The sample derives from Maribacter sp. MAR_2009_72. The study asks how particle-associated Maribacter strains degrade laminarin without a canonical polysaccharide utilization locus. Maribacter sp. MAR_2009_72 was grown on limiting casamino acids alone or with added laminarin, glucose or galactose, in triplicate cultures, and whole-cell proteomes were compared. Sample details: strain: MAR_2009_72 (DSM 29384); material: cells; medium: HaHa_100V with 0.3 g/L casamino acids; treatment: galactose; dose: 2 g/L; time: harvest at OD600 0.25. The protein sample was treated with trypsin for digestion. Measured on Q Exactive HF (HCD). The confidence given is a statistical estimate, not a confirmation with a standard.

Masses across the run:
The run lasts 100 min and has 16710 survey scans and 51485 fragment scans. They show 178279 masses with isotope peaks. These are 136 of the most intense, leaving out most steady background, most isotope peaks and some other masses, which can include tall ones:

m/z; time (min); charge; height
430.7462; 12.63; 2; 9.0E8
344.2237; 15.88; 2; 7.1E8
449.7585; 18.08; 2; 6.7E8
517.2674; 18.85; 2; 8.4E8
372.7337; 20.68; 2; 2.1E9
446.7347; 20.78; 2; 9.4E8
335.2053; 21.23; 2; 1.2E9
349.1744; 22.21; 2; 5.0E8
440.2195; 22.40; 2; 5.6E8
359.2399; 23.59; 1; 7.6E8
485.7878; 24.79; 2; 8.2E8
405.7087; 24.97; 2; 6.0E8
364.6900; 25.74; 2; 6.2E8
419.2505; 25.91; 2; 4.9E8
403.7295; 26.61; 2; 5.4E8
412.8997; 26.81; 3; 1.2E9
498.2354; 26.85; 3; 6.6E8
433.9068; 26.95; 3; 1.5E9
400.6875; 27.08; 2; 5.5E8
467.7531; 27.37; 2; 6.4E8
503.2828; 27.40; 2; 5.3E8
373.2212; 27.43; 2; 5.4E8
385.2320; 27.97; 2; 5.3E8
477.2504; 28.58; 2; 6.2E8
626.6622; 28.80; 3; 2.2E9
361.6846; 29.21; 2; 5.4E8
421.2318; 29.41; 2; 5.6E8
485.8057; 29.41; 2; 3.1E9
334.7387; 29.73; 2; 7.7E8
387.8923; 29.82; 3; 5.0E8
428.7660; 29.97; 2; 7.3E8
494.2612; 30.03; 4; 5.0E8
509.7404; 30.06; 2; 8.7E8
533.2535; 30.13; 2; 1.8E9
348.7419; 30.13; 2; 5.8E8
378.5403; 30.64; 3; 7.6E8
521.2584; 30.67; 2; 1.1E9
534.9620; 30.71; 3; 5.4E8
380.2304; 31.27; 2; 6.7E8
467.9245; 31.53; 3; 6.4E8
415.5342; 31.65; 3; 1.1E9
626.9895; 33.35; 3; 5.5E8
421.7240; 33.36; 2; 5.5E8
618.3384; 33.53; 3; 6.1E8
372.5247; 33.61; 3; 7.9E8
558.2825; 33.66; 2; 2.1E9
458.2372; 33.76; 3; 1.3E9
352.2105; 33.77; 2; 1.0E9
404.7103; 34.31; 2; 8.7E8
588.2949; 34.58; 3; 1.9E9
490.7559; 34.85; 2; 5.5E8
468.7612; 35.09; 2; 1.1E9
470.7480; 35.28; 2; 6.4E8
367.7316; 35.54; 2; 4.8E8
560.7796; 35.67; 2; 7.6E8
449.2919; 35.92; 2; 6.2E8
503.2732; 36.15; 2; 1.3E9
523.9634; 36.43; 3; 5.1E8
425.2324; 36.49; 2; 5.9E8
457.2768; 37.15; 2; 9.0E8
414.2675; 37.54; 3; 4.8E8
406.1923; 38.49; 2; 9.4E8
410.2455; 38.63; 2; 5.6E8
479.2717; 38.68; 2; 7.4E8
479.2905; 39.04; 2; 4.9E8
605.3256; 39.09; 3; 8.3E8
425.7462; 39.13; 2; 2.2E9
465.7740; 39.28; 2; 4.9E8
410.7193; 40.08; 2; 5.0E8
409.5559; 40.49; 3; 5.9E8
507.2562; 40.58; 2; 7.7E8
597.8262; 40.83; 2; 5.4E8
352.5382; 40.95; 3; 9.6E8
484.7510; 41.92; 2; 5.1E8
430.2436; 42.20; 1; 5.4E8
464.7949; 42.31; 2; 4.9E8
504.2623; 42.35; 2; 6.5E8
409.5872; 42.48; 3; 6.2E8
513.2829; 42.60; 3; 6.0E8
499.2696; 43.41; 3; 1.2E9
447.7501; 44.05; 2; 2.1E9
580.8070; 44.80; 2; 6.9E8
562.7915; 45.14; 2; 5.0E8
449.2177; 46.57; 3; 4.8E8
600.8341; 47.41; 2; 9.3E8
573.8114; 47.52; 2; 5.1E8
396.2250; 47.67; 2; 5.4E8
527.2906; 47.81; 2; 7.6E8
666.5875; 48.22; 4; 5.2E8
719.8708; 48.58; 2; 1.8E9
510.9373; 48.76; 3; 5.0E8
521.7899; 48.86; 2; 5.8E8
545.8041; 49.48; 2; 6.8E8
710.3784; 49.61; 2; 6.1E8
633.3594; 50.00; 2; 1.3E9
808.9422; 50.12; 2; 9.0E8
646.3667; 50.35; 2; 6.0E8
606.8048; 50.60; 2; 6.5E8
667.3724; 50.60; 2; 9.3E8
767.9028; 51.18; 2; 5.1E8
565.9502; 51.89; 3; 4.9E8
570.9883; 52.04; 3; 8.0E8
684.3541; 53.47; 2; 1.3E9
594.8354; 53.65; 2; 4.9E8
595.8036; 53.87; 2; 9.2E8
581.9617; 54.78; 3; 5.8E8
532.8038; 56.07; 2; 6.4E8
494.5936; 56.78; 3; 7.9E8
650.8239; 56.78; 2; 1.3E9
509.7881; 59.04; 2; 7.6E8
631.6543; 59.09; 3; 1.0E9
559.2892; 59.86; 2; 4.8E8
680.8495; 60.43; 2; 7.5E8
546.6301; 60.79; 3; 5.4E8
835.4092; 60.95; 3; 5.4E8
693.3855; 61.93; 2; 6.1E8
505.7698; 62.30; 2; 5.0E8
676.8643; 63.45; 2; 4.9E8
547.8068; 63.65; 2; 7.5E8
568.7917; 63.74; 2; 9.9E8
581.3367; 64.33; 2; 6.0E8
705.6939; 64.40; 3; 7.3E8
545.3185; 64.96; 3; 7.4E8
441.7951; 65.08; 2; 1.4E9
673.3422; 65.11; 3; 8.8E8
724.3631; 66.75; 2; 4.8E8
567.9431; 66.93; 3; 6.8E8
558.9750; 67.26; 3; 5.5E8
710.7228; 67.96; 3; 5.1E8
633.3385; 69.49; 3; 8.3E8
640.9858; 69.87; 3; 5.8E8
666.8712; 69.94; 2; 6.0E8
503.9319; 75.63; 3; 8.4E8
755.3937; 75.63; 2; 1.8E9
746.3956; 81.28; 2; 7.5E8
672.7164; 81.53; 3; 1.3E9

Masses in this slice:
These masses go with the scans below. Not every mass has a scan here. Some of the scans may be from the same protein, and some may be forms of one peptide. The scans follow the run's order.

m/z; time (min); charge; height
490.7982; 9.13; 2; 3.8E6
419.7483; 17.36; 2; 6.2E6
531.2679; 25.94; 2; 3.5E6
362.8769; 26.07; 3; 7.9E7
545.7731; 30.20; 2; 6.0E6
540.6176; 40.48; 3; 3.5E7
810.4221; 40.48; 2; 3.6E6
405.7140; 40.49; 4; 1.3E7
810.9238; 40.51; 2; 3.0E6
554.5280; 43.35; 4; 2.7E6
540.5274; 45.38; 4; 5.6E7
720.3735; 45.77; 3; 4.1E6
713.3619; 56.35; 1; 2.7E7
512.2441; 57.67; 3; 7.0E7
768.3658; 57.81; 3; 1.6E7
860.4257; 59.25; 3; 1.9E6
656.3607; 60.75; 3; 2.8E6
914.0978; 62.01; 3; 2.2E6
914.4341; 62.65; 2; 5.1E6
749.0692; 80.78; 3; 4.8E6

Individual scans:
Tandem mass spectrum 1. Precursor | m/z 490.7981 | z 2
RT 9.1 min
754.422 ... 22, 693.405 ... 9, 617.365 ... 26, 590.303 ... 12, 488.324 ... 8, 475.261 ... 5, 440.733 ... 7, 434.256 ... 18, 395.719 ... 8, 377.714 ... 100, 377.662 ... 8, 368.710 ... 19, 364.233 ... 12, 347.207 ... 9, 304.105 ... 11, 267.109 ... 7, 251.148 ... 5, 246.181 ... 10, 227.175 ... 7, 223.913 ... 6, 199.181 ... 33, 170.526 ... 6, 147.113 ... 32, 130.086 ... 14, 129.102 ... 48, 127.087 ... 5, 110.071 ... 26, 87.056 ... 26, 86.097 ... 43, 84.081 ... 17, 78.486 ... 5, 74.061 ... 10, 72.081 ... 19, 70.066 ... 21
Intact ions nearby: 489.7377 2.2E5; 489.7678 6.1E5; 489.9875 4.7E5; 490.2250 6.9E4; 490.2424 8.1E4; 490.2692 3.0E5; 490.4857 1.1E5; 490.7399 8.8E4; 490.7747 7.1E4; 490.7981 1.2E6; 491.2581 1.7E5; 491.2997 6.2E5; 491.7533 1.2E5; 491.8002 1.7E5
Ion assignments: 147.11 -> y1, 246.18 -> y2, 488.32 -> y4, 617.37 -> y5, 754.42 -> y6, 377.71 -> y6²⁺, 434.26 -> y7²⁺, 227.18 -> b2, 364.23 -> b3, 129.10 -> y1-H2O, 130.09 -> y1-NH3, 368.71 -> y6-H2O²⁺, 475.26 -> b4-H2O, 199.18 -> a2, 267.11 -> int. HE, 72.08 -> imm. V, 84.08 -> imm. K-NH3, 86.10 -> imm. L/I, 87.06 -> imm. N, 110.07 -> imm. H
ID: LLHENKVK (0.99)

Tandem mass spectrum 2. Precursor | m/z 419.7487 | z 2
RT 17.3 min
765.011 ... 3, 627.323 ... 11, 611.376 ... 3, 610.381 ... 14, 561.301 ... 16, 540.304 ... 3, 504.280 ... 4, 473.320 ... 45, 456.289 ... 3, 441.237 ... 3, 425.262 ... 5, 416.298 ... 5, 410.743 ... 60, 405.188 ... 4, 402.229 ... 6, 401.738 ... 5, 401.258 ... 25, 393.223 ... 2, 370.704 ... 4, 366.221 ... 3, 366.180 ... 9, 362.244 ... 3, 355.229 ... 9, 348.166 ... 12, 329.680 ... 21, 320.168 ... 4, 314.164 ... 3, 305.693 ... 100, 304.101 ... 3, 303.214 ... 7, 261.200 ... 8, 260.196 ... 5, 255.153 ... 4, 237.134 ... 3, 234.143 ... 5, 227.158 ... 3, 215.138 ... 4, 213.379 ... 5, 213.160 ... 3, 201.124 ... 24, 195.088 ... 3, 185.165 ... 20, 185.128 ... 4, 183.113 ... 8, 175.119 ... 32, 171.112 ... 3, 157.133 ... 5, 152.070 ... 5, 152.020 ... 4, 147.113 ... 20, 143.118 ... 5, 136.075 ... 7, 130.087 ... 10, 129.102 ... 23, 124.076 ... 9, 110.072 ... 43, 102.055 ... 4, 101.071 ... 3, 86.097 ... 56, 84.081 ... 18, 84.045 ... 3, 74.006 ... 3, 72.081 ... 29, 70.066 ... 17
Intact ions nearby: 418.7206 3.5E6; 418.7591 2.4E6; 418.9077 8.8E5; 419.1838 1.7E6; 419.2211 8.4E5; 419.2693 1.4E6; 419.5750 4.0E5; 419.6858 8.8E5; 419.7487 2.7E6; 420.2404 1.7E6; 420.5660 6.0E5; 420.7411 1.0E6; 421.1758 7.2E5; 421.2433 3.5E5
Ion assignments: 147.11 -> y1, 303.21 -> y2, 416.30 -> y3, 473.32 -> y4, 610.38 -> y5, 305.69 -> y5²⁺, 366.18 -> b3, 129.10 -> y1-H2O, 130.09 -> y1-NH3, 456.29 -> y4-NH3, 348.17 -> b3-H2O, 405.19 -> b4-H2O, 201.12 -> a2, 410.74 -> precursor-H2O²⁺, 143.12 -> int. GI-CO, 171.11 -> int. GI, 195.09 -> int. HG, 84.08 -> imm. K-NH3, 86.10 -> imm. L/I, 110.07 -> imm. H
ID: DLHGIRK (0.50); alternatively DIHGLRK (0.50)

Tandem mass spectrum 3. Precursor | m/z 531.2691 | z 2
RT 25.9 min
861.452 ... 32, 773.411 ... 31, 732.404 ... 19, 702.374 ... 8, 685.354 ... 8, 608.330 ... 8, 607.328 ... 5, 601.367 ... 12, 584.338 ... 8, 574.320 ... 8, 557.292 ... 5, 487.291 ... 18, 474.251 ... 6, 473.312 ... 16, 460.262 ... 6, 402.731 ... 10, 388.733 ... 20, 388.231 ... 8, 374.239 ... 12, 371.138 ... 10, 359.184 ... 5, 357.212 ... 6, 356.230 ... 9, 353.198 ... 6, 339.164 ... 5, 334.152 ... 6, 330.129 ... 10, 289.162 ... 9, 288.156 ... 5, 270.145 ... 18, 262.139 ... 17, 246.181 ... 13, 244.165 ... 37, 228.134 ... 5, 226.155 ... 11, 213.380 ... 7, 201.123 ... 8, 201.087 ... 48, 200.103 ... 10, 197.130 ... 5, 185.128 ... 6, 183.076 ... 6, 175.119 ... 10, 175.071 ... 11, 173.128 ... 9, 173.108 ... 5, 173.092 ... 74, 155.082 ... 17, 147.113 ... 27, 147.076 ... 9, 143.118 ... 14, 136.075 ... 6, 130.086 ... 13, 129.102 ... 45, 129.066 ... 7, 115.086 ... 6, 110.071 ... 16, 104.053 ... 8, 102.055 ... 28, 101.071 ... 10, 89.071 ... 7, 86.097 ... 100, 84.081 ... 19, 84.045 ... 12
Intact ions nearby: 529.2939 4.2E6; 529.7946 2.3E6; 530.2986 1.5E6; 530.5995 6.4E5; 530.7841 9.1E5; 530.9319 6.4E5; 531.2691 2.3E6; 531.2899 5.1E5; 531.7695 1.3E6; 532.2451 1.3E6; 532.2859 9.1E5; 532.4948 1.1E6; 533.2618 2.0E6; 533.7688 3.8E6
Ion assignments: 147.11 -> y1, 246.18 -> y2, 374.24 -> y3, 473.31 -> y4, 601.37 -> y5, 732.40 -> y6, 861.45 -> y7, 201.09 -> b2, 330.13 -> b3, 129.10 -> y1-H2O, 130.09 -> y1-NH3, 356.23 -> y3-H2O, 357.21 -> y3-NH3, 584.34 -> y5-NH3, 183.08 -> b2-H2O, 173.09 -> a2, 84.05 -> imm. E-H2O, 84.08 -> imm. K-NH3, 101.07 -> imm. Q, 102.06 -> imm. E, 104.05 -> imm. M
ID: AEEMQVQVK (0.99)

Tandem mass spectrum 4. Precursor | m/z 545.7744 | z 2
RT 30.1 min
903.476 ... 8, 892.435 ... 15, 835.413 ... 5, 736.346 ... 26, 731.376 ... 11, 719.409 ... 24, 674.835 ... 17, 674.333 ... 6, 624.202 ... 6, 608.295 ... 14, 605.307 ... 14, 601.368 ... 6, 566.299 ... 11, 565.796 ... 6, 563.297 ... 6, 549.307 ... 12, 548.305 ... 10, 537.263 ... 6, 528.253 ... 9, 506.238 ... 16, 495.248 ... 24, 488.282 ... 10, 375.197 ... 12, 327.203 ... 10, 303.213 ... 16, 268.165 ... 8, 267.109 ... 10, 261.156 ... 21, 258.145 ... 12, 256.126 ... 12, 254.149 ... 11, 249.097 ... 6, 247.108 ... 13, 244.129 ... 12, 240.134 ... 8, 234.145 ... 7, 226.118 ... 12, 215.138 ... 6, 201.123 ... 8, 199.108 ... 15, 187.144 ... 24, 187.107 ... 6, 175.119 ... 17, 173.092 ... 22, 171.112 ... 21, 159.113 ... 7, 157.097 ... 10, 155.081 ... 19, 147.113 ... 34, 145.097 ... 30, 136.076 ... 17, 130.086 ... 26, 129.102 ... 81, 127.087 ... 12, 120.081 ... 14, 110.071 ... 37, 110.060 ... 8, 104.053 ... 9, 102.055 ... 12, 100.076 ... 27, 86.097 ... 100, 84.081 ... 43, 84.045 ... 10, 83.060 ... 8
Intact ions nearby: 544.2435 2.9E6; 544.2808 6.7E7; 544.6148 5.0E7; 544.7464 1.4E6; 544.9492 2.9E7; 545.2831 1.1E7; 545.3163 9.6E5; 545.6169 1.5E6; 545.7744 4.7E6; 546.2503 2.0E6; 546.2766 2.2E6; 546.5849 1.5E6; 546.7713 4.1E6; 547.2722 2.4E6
Ion assignments: 147.11 -> y1, 261.16 -> y2, 375.20 -> y3, 506.24 -> y4, 605.31 -> y5, 736.35 -> y6, 835.41 -> y7, 892.44 -> y8, 495.25 -> y9²⁺, 199.11 -> b2, 256.13 -> b3, 129.10 -> y1-H2O, 130.09 -> y1-NH3, 244.13 -> y2-NH3, 171.11 -> a2, 537.26 -> precursor-NH3²⁺, 254.15 -> int. PGV, 84.08 -> imm. K-NH3, 104.05 -> imm. M
ID: TPGVMVMNNK (0.99)

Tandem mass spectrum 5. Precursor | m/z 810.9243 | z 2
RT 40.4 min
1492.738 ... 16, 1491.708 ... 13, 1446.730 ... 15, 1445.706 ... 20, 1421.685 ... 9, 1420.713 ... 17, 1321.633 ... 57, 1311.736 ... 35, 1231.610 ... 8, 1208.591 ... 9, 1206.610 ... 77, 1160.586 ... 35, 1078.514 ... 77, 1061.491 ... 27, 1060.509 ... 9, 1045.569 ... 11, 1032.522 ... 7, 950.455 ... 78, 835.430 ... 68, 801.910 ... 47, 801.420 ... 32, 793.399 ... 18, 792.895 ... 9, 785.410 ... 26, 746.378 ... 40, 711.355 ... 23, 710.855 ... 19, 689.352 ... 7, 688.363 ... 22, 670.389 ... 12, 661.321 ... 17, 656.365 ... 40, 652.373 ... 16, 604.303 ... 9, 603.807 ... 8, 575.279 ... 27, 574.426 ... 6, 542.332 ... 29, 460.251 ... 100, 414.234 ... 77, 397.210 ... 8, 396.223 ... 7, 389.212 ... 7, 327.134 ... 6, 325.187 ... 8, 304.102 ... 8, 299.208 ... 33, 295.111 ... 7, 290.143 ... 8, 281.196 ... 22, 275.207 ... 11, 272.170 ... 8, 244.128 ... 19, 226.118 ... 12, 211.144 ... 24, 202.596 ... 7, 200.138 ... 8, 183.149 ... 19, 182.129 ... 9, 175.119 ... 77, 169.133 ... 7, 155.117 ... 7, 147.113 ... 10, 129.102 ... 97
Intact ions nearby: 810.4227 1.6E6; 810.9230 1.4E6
Ion assignments: 175.12 -> y1, 290.14 -> y2, 389.21 -> y3, 460.25 -> y4, 575.28 -> y5, 688.36 -> y6, 835.43 -> y7, 950.46 -> y8, 1078.51 -> y9, 1206.61 -> y10, 603.81 -> y10²⁺, 1321.63 -> y11, 661.32 -> y11²⁺, 1420.71 -> y12, 710.86 -> y12²⁺, 746.38 -> y13²⁺, 200.14 -> b2, 299.21 -> b3, 414.23 -> b4, 542.33 -> b5, 670.39 -> b6, 785.41 -> b7, 1045.57 -> b9, 1160.59 -> b10, 1445.71 -> b13, 1060.51 -> y9-H2O, 1061.49 -> y9-NH3, 182.13 -> b2-H2O, 281.20 -> b3-H2O, 396.22 -> b4-H2O, 397.21 -> b4-NH3, 652.37 -> b6-H2O, 801.42 -> precursor-H2O²⁺, 801.91 -> precursor-NH3²⁺, 244.13 -> int. DK, 604.30 -> y10²⁺ 13C, 711.36 -> y12²⁺ 13C
ID: KAVDKQDFLDAVDR picked at isotope +1 (0.99)

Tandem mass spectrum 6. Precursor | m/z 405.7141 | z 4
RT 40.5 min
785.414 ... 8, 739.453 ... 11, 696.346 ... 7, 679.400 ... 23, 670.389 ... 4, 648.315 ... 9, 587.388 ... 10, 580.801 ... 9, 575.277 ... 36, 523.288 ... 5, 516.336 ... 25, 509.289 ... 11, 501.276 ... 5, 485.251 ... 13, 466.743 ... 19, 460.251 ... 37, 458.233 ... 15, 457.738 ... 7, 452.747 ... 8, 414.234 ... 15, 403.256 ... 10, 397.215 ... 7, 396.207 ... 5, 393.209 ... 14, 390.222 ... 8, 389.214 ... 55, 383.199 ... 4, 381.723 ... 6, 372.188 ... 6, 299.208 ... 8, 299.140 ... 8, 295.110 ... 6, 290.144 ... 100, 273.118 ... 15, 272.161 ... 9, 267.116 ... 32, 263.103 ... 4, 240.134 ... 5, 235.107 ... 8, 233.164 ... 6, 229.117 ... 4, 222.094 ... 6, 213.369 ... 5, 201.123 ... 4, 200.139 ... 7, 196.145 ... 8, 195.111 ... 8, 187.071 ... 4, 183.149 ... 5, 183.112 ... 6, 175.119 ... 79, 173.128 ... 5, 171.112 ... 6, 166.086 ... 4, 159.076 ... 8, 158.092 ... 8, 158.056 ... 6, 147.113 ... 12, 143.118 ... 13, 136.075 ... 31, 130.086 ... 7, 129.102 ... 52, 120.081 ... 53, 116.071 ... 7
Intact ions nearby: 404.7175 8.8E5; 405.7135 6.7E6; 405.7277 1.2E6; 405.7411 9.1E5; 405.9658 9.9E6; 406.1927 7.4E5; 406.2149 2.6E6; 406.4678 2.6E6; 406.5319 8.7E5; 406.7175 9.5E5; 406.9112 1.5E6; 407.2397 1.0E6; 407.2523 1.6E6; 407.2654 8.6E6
Ion assignments: 175.12 -> y1, 290.14 -> y2, 389.21 -> y3, 195.11 -> y3²⁺, 460.25 -> y4, 575.28 -> y5, 200.14 -> b2, 299.21 -> b3, 414.23 -> b4, 670.39 -> b6, 785.41 -> b7, 393.21 -> b7²⁺, 466.74 -> b8²⁺, 523.29 -> b9²⁺, 580.80 -> b10²⁺, 158.09 -> y1-NH3, 273.12 -> y2-NH3, 372.19 -> y3-NH3, 183.11 -> b2-NH3, 457.74 -> b8-H2O²⁺, 458.23 -> b8-NH3²⁺, 143.12 -> int. AV-CO, 159.08 -> int. DA-CO, 171.11 -> int. AV, 187.07 -> int. DA, 201.12 -> int. LD-CO, 229.12 -> int. LD, 235.11 -> int. DF-CO, 263.10 -> int. DF, 120.08 -> imm. F
ID: KAVDKQDFLDAVDR (0.99)

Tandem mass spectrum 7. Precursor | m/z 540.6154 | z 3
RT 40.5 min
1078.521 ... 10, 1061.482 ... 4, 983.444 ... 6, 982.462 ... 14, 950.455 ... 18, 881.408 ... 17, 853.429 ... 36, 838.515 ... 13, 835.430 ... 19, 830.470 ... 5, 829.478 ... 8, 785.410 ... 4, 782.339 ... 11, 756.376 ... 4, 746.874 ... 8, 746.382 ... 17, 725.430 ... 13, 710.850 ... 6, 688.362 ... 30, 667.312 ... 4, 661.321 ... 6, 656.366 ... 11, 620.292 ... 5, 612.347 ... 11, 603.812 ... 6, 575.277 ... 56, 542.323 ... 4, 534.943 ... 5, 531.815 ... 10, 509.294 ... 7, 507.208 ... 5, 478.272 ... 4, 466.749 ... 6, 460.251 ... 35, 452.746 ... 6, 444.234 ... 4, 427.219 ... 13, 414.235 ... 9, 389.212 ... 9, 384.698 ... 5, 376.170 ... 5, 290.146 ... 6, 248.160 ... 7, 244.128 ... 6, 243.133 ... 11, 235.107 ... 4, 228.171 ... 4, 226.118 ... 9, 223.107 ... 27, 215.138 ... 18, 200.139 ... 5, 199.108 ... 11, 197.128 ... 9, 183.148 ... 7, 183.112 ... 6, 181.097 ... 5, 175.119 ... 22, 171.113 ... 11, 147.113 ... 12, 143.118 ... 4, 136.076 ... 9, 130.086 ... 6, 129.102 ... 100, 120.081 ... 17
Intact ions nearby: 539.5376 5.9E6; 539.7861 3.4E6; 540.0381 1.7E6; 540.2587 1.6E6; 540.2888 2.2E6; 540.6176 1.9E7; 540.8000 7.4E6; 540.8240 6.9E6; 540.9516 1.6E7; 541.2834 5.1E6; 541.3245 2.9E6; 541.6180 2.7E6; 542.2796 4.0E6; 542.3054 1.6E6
Same neutral mass as scan 6, in a different charge state and at about the same time. Recurring here: that scan's b4, b7, b8²⁺, y1, y2, y3, y4 and y5.
Ion assignments: 175.12 -> y1, 290.15 -> y2, 389.21 -> y3, 460.25 -> y4, 575.28 -> y5, 688.36 -> y6, 835.43 -> y7, 950.46 -> y8, 1078.52 -> y9, 603.81 -> y10²⁺, 661.32 -> y11²⁺, 710.85 -> y12²⁺, 746.38 -> y13²⁺, 200.14 -> b2, 414.24 -> b4, 542.32 -> b5, 785.41 -> b7, 466.75 -> b8²⁺, 1061.48 -> y9-NH3, 183.11 -> b2-NH3, 199.11 -> b4-NH3²⁺, 384.70 -> b7-NH3²⁺, 534.94 -> precursor-NH3³⁺, 143.12 -> int. AV-CO, 171.11 -> int. AV, 244.13 -> int. DK, 120.08 -> imm. F
ID: KAVDKQDFLDAVDR (0.99)

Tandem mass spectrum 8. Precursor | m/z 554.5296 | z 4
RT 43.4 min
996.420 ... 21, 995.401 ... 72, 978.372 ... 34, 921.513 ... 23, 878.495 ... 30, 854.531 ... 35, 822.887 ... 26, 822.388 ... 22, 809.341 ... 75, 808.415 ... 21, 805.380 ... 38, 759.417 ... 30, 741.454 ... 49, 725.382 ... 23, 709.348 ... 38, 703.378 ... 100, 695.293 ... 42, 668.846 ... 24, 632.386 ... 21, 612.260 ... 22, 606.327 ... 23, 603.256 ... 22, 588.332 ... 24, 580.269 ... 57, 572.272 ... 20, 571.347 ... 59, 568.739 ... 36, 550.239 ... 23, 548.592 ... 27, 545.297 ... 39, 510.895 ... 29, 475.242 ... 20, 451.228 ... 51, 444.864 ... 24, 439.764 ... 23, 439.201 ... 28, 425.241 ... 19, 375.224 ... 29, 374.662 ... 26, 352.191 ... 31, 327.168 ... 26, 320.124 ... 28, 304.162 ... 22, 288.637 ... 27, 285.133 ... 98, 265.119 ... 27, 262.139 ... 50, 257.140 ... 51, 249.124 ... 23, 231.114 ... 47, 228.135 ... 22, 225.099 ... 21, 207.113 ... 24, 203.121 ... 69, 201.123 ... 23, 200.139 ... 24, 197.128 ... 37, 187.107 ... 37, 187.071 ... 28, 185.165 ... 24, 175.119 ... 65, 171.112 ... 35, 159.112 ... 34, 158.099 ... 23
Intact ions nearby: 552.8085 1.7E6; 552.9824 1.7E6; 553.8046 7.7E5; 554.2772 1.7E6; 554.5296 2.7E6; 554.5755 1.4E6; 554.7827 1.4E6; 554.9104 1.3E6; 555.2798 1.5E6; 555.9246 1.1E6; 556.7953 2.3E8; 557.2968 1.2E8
Ion assignments: 262.14 -> y2, 375.22 -> y3, 571.35 -> y5, 741.45 -> y7, 854.53 -> y8, 285.13 -> b2, 439.20 -> b4, 288.64 -> b5²⁺, 374.66 -> b7²⁺, 568.74 -> b11²⁺, 612.26 -> b12²⁺, 510.90 -> b15³⁺, 822.39 -> b16²⁺, 548.59 -> b16³⁺, 588.33 -> y11-H2O²⁺, 725.38 -> y14-NH3²⁺, 603.26 -> b12-H2O²⁺, 257.14 -> a2, 425.24 -> int. PVID, 822.89 -> b16²⁺ 13C
ID: HFPGHGDTATDSHLGLPVIDK picked at isotope +1 (0.99)

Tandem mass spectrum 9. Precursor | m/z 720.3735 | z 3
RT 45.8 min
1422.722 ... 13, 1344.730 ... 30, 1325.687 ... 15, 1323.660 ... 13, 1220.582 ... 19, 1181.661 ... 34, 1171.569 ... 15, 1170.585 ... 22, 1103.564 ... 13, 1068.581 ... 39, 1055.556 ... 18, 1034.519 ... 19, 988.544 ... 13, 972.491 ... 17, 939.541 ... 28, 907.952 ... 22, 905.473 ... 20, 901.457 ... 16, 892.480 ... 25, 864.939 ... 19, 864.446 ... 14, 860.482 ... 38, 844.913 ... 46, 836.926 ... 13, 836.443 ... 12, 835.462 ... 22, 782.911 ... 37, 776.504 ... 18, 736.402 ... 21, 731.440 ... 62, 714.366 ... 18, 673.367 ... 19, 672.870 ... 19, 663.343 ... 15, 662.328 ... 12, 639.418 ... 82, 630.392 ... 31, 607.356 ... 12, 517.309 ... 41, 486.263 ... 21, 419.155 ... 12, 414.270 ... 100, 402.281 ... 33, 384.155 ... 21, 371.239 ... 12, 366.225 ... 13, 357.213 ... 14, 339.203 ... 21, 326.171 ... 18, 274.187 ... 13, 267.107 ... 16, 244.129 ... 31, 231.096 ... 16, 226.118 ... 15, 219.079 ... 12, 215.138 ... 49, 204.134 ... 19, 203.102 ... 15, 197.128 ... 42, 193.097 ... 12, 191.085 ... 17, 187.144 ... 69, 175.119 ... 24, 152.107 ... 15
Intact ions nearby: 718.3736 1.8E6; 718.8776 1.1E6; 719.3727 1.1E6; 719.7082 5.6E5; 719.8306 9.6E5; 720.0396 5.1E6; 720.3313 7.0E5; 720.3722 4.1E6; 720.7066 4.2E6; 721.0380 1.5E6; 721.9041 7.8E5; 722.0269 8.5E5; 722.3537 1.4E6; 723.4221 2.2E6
Ion assignments: 175.12 -> y1, 274.19 -> y2, 402.28 -> y3, 517.31 -> y4, 630.39 -> y5, 731.44 -> y6, 366.23 -> y6²⁺, 860.48 -> y7, 988.54 -> y8, 1103.56 -> y9, 1323.66 -> y11, 662.33 -> y11²⁺, 1422.72 -> y12, 844.91 -> y14²⁺, 901.46 -> y15²⁺, 244.13 -> b3, 357.21 -> b4, 607.36 -> b6, 736.40 -> b7, 835.46 -> b8, 892.48 -> b9, 1055.56 -> b10, 1170.59 -> b11, 486.26 -> y8-NH3²⁺, 226.12 -> b3-H2O, 339.20 -> b4-H2O, 714.37 -> precursor-NH3³⁺
ID: AATLLHEVGYDQETIDKVR picked at isotope +1 (0.99)

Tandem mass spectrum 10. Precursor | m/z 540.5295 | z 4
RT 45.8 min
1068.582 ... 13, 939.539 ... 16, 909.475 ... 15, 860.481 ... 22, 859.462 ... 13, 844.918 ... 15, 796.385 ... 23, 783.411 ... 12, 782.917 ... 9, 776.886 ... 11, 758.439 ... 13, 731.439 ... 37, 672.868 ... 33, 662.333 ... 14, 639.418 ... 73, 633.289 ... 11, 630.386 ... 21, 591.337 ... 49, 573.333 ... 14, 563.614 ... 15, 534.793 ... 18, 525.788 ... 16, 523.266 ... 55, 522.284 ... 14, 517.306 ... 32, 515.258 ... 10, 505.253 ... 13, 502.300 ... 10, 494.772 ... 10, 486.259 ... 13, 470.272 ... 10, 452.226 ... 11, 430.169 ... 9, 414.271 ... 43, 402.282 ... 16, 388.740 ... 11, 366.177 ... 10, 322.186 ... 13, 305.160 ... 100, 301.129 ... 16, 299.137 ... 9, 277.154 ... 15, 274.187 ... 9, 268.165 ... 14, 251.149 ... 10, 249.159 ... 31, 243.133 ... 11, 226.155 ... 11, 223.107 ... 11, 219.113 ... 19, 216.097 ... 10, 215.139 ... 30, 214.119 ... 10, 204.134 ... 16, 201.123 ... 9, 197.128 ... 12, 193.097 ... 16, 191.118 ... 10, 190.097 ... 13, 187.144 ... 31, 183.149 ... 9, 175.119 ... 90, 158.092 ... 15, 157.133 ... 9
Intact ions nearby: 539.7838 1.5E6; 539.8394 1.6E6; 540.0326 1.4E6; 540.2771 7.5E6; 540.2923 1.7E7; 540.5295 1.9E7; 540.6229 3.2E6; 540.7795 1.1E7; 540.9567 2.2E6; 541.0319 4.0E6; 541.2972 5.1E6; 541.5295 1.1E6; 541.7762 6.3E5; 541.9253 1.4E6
Ion assignments: 175.12 -> y1, 274.19 -> y2, 402.28 -> y3, 517.31 -> y4, 630.39 -> y5, 731.44 -> y6, 860.48 -> y7, 494.77 -> y8²⁺, 662.33 -> y11²⁺, 844.92 -> y14²⁺, 563.61 -> y14³⁺, 158.09 -> y1-NH3, 486.26 -> y8-NH3²⁺, 366.18 -> int. HEV
ID: AATLLHEVGYDQETIDKVR picked at isotope +1 (0.60)
Likely co-fragmented peptide: LTESYGYYIEYHPKPLGK, 4+, precursor 540.28. Ions: 204.13 -> y2, 215.14 -> b2, 414.27 -> y4, 639.42 -> y6, 939.54 -> y8, 1068.58 -> y9

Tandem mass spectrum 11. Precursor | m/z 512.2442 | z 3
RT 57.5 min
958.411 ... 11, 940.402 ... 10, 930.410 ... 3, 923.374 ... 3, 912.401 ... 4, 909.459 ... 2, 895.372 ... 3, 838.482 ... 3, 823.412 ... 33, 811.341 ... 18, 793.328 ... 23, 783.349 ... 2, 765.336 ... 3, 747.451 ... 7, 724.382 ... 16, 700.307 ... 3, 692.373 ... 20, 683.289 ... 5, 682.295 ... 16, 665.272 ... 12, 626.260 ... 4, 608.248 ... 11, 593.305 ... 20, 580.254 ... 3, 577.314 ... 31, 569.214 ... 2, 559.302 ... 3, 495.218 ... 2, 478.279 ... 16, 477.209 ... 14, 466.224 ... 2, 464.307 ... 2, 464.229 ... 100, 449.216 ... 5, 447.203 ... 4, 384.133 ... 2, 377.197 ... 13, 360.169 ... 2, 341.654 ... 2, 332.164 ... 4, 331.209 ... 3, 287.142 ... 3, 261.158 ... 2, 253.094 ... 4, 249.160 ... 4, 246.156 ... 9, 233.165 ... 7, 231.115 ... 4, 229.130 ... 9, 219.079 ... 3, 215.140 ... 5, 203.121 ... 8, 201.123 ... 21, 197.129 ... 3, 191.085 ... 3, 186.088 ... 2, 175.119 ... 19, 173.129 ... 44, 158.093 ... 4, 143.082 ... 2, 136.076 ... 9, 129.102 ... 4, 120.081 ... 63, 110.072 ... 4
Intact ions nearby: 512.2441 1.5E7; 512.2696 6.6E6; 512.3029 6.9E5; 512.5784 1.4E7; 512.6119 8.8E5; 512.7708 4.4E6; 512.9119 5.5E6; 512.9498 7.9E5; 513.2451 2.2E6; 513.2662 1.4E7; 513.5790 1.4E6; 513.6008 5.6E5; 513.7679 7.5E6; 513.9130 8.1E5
Ion assignments: 175.12 -> y1, 246.16 -> y2, 464.23 -> y4, 577.31 -> y5, 724.38 -> y6, 909.46 -> y8, 495.22 -> b4, 626.26 -> b5, 683.29 -> b6, 811.34 -> b7, 958.41 -> b8, 158.09 -> y1-NH3, 229.13 -> y2-NH3, 447.20 -> y4-NH3, 477.21 -> b4-H2O, 608.25 -> b5-H2O, 665.27 -> b6-H2O, 793.33 -> b7-H2O, 940.40 -> b8-H2O, 215.14 -> a2, 783.35 -> a7, 930.41 -> a8, 186.09 -> int. GQ, 191.09 -> int. AM[+15.9949]-CO, 219.08 -> int. AM[+15.9949], 233.17 -> int. FL-CO, 253.09 -> int. DH, 261.16 -> int. FL, 332.16 -> int. LAM[+15.9949], 384.13 -> int. DHM, 110.07 -> imm. H, 120.08 -> imm. F
ID: ELDHMGQFLAM[+15.9949]AR (0.99)

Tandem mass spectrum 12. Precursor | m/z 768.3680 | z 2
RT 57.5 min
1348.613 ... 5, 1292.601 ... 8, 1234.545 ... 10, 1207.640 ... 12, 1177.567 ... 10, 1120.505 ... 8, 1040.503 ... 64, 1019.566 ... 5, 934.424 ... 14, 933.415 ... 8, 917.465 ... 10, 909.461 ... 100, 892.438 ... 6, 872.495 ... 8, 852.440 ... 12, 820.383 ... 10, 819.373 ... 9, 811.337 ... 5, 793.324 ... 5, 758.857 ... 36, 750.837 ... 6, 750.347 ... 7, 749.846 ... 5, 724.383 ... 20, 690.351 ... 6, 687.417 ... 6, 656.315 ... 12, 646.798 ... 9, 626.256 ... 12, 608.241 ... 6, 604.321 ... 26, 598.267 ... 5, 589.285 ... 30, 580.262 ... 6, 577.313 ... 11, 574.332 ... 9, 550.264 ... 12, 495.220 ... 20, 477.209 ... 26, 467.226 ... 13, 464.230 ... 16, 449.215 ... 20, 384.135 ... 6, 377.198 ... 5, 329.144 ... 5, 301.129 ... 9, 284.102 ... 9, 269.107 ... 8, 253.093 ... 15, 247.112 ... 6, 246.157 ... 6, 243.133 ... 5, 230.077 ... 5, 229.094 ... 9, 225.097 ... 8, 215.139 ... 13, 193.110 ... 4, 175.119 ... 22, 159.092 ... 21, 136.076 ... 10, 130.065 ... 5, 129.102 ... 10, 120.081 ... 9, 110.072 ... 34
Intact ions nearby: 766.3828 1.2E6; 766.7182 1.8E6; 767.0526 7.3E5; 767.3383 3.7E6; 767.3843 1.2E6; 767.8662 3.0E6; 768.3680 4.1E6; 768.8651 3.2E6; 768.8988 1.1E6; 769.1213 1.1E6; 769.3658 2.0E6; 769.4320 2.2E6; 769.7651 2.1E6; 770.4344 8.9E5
Ion assignments: 175.12 -> y1, 246.16 -> y2, 464.23 -> y4, 577.31 -> y5, 724.38 -> y6, 852.44 -> y7, 909.46 -> y8, 1040.50 -> y9, 1177.57 -> y10, 589.29 -> y10²⁺, 646.80 -> y11²⁺, 243.13 -> b2, 495.22 -> b4, 626.26 -> b5, 811.34 -> b7, 892.44 -> y8-NH3, 477.21 -> b4-H2O, 793.32 -> b7-H2O, 215.14 -> a2, 467.23 -> a4, 598.27 -> a5, 758.86 -> precursor-H2O²⁺, 225.10 -> int. DH-CO, 253.09 -> int. DH, 269.11 -> int. HM, 384.14 -> int. DHM, 110.07 -> imm. H, 120.08 -> imm. F
ID: ELDHMGQFLAM[+15.9949]AR picked at isotope +1 (0.99)

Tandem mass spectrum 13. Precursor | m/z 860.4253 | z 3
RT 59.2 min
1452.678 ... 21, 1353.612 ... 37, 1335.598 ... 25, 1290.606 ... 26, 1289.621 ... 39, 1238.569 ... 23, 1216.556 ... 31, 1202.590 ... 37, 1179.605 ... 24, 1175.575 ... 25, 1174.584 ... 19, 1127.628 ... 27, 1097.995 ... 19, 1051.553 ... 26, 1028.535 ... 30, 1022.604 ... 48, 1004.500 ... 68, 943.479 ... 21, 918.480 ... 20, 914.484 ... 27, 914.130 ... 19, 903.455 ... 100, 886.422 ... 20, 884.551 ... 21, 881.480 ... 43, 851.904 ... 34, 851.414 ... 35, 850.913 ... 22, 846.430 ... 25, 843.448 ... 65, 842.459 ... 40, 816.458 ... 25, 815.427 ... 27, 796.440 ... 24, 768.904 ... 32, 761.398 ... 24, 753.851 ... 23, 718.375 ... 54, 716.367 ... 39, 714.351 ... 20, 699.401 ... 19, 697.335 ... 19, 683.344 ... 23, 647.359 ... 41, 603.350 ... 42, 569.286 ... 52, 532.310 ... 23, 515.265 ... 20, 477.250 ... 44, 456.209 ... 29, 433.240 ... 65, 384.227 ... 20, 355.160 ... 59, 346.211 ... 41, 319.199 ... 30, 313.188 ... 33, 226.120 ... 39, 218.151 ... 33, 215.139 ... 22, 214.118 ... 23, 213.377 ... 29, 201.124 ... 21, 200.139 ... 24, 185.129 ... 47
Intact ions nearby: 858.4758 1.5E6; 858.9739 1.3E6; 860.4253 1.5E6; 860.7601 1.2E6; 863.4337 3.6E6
Ion assignments: 218.15 -> y2, 319.20 -> y3, 433.24 -> y4, 532.31 -> y5, 603.35 -> y6, 718.38 -> y7, 846.43 -> y8, 903.46 -> y9, 1004.50 -> y10, 1238.57 -> y12, 1353.61 -> y13, 1452.68 -> y14, 185.13 -> b2, 313.19 -> b3, 881.48 -> b8, 1028.54 -> b9, 1127.63 -> b10, 200.14 -> y2-H2O, 201.12 -> y2-NH3, 886.42 -> y9-NH3, 1335.60 -> y13-H2O, 346.21 -> int. FVV, 355.16 -> int. PQE, 456.21 -> int. PQET, 716.37 -> int. PQETLF
ID: AIQPQETLFVVDSM[+15.9949]TGQDAVNTAK (0.99)

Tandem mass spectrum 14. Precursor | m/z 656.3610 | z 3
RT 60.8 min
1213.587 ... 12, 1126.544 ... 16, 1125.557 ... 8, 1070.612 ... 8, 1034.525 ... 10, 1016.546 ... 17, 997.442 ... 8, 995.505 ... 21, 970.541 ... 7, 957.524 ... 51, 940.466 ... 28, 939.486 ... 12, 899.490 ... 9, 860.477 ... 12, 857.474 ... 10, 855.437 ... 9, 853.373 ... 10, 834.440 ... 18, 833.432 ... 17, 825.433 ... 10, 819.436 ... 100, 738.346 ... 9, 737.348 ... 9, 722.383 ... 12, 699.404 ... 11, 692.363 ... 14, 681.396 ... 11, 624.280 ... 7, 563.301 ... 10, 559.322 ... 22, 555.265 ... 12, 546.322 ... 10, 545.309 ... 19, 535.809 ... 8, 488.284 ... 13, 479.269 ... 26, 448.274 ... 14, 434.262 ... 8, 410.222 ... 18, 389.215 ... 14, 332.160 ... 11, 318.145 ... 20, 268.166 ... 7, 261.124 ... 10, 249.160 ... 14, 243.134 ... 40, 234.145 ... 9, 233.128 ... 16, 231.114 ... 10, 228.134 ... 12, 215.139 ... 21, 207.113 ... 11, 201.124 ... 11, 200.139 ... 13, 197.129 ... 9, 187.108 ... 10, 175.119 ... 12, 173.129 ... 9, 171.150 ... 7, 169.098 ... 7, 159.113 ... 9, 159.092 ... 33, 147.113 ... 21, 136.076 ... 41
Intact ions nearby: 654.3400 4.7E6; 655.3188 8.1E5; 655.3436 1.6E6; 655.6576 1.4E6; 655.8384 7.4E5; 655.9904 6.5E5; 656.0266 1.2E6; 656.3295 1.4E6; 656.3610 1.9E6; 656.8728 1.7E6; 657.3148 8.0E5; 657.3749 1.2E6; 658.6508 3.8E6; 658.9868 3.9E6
Ion assignments: 147.11 -> y1, 389.22 -> y4, 488.28 -> y5, 559.32 -> y6, 722.38 -> y7, 819.44 -> y8, 410.22 -> y8²⁺, 699.40 -> b7, 200.14 -> y2-H2O, 201.12 -> y2-NH3, 681.40 -> b7-H2O, 1016.55 -> b10-H2O, 228.13 -> int. AVG, 332.16 -> int. PYA, 136.08 -> imm. Y
ID: EGKGTIISFTIPYAVGNAK picked at isotope +1 (0.90)

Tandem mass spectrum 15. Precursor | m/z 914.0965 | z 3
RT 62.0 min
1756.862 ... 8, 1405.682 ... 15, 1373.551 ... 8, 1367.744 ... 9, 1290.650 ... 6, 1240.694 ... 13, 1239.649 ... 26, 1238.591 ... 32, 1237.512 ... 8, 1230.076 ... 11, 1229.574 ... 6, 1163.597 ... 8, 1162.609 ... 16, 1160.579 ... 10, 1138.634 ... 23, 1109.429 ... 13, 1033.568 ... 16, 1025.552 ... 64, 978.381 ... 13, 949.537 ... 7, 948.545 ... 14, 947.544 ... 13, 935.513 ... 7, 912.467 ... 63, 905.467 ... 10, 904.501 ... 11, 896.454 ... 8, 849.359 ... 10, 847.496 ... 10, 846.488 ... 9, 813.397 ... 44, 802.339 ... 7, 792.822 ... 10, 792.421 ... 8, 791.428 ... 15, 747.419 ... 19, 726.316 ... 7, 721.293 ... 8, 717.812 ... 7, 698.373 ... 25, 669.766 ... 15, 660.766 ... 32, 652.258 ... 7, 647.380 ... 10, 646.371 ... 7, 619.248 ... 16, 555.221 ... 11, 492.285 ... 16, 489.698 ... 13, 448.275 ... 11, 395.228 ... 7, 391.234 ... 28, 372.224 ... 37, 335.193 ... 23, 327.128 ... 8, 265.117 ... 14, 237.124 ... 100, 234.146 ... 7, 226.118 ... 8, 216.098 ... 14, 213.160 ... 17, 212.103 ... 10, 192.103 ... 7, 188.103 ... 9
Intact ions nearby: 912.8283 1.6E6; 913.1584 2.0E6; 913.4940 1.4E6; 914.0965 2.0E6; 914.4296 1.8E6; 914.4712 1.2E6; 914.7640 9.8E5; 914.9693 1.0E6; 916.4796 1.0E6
Ion assignments: 234.15 -> y2, 335.19 -> y3, 448.28 -> y4, 698.37 -> y6, 813.40 -> y7, 912.47 -> y8, 1025.55 -> y9, 1138.63 -> y10, 1367.74 -> y12, 1238.59 -> y21²⁺, 265.12 -> b2, 1373.55 -> b11, 1229.57 -> y21-H2O²⁺, 1230.08 -> y21-NH3²⁺, 792.82 -> b13-H2O²⁺, 849.36 -> b14-H2O²⁺, 237.12 -> a2, 212.10 -> int. PN, 213.16 -> int. LV, 327.13 -> int. PND, 721.29 -> int. PNDEHQ
ID: TYPNDEHQQEMQTLLVDSYITSK (0.90)

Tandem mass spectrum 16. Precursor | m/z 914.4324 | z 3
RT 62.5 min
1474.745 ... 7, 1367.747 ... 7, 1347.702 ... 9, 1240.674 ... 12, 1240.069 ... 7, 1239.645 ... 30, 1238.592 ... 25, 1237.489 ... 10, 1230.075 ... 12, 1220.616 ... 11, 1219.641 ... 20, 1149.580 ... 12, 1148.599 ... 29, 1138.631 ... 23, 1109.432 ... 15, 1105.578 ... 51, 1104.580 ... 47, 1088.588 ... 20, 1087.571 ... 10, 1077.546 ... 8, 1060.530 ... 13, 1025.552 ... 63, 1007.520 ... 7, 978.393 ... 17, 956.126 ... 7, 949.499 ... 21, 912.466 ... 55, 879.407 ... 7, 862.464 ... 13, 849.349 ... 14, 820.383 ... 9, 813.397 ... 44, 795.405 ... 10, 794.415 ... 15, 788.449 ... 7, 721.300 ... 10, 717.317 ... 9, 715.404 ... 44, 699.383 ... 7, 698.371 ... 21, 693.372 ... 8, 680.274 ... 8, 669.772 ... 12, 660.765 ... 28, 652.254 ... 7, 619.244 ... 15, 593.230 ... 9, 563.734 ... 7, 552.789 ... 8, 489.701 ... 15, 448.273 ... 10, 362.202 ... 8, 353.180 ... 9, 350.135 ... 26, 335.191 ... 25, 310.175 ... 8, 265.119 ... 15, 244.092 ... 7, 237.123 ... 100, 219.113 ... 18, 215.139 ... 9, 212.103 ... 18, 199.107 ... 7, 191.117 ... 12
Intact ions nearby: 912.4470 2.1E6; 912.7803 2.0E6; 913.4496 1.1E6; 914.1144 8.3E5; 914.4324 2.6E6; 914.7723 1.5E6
Ion assignments: 335.19 -> y3, 448.27 -> y4, 698.37 -> y6, 813.40 -> y7, 912.47 -> y8, 1025.55 -> y9, 1138.63 -> y10, 1367.75 -> y12, 1238.59 -> y21²⁺, 265.12 -> b2, 1230.08 -> y21-NH3²⁺, 237.12 -> a2, 593.23 -> int. PNDEH
ID: TYPNDEHQQEMQTLLVDSYITSK picked at isotope +1 (0.90)

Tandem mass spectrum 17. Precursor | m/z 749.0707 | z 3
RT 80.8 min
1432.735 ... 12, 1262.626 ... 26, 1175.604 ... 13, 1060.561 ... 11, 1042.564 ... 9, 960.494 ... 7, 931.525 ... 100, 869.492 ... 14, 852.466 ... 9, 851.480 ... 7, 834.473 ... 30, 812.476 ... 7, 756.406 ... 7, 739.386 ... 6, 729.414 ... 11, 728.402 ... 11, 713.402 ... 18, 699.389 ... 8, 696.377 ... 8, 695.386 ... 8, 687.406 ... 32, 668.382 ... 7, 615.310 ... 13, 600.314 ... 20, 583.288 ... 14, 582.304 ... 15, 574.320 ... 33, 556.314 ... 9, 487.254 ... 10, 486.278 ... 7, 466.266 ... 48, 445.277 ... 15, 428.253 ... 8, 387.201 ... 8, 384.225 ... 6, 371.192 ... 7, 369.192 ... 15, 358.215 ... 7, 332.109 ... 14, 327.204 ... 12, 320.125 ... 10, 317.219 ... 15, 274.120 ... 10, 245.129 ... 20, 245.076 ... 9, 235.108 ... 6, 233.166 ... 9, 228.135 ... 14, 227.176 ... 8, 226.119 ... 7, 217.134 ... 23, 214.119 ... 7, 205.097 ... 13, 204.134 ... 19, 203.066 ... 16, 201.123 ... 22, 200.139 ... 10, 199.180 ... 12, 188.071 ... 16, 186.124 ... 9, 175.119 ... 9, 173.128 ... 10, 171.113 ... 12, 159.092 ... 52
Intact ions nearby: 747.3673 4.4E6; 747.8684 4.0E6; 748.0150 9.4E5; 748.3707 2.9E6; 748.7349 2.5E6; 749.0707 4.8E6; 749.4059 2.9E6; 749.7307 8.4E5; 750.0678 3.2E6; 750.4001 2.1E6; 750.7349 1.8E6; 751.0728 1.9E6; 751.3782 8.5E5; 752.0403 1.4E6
Ion assignments: 204.13 -> y2, 317.22 -> y3, 445.28 -> y4, 574.32 -> y5, 687.41 -> y6, 834.47 -> y7, 931.53 -> y8, 466.27 -> y8²⁺, 1060.56 -> y9, 1175.60 -> y10, 1262.63 -> y11, 1432.74 -> y13, 201.12 -> b2, 387.20 -> b3, 600.31 -> b5, 713.40 -> b6, 869.49 -> b8, 186.12 -> y2-H2O, 428.25 -> y4-NH3, 556.31 -> y5-H2O, 1042.56 -> y9-H2O, 369.19 -> b3-H2O, 582.30 -> b5-H2O, 583.29 -> b5-NH3, 695.39 -> b6-H2O, 696.38 -> b6-NH3, 851.48 -> b8-H2O, 852.47 -> b8-NH3, 173.13 -> a2, 171.11 -> int. GI, 200.14 -> int. NI-CO, 203.07 -> int. SD, 214.12 -> int. VN, 217.13 -> int. PF-CO, 228.14 -> int. NI, 245.08 -> int. DE, 245.13 -> int. PF, 274.12 -> int. SW, 327.20 -> int. VNI, 332.11 -> int. SDE, 358.22 -> int. PFI, 371.19 -> int. IEQ, 384.23 -> int. NIVG, 487.25 -> int. EPFI, 615.31 -> int. PFIEQ, 728.40 -> int. PFIEQL, 159.09 -> imm. W
ID: ISWVNIVGISDEPFIEQLGK picked at isotope +1 (0.99)

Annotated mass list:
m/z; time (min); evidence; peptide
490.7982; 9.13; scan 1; LLHENKVK
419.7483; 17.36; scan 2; DLHGIRK (I or L uncertain)
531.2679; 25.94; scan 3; AEEMQVQVK
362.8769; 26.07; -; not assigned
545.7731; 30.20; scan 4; TPGVMVMNNK
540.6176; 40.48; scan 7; KAVDKQDFLDAVDR
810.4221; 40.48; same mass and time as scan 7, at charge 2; KAVDKQDFLDAVDR
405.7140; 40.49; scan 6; KAVDKQDFLDAVDR
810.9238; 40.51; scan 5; KAVDKQDFLDAVDR picked at isotope +1
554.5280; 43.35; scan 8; HFPGHGDTATDSHLGLPVIDK picked at isotope +1
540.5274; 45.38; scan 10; AATLLHEVGYDQETIDKVR picked at isotope +1 (uncertain)
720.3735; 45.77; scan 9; AATLLHEVGYDQETIDKVR picked at isotope +1
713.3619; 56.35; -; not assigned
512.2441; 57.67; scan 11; ELDHMGQFLAM[+15.9949]AR
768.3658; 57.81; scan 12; ELDHMGQFLAM[+15.9949]AR picked at isotope +1
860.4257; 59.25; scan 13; AIQPQETLFVVDSM[+15.9949]TGQDAVNTAK
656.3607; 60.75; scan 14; EGKGTIISFTIPYAVGNAK picked at isotope +1
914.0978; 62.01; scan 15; TYPNDEHQQEMQTLLVDSYITSK
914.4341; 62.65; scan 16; TYPNDEHQQEMQTLLVDSYITSK picked at isotope +1
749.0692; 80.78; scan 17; ISWVNIVGISDEPFIEQLGK picked at isotope +1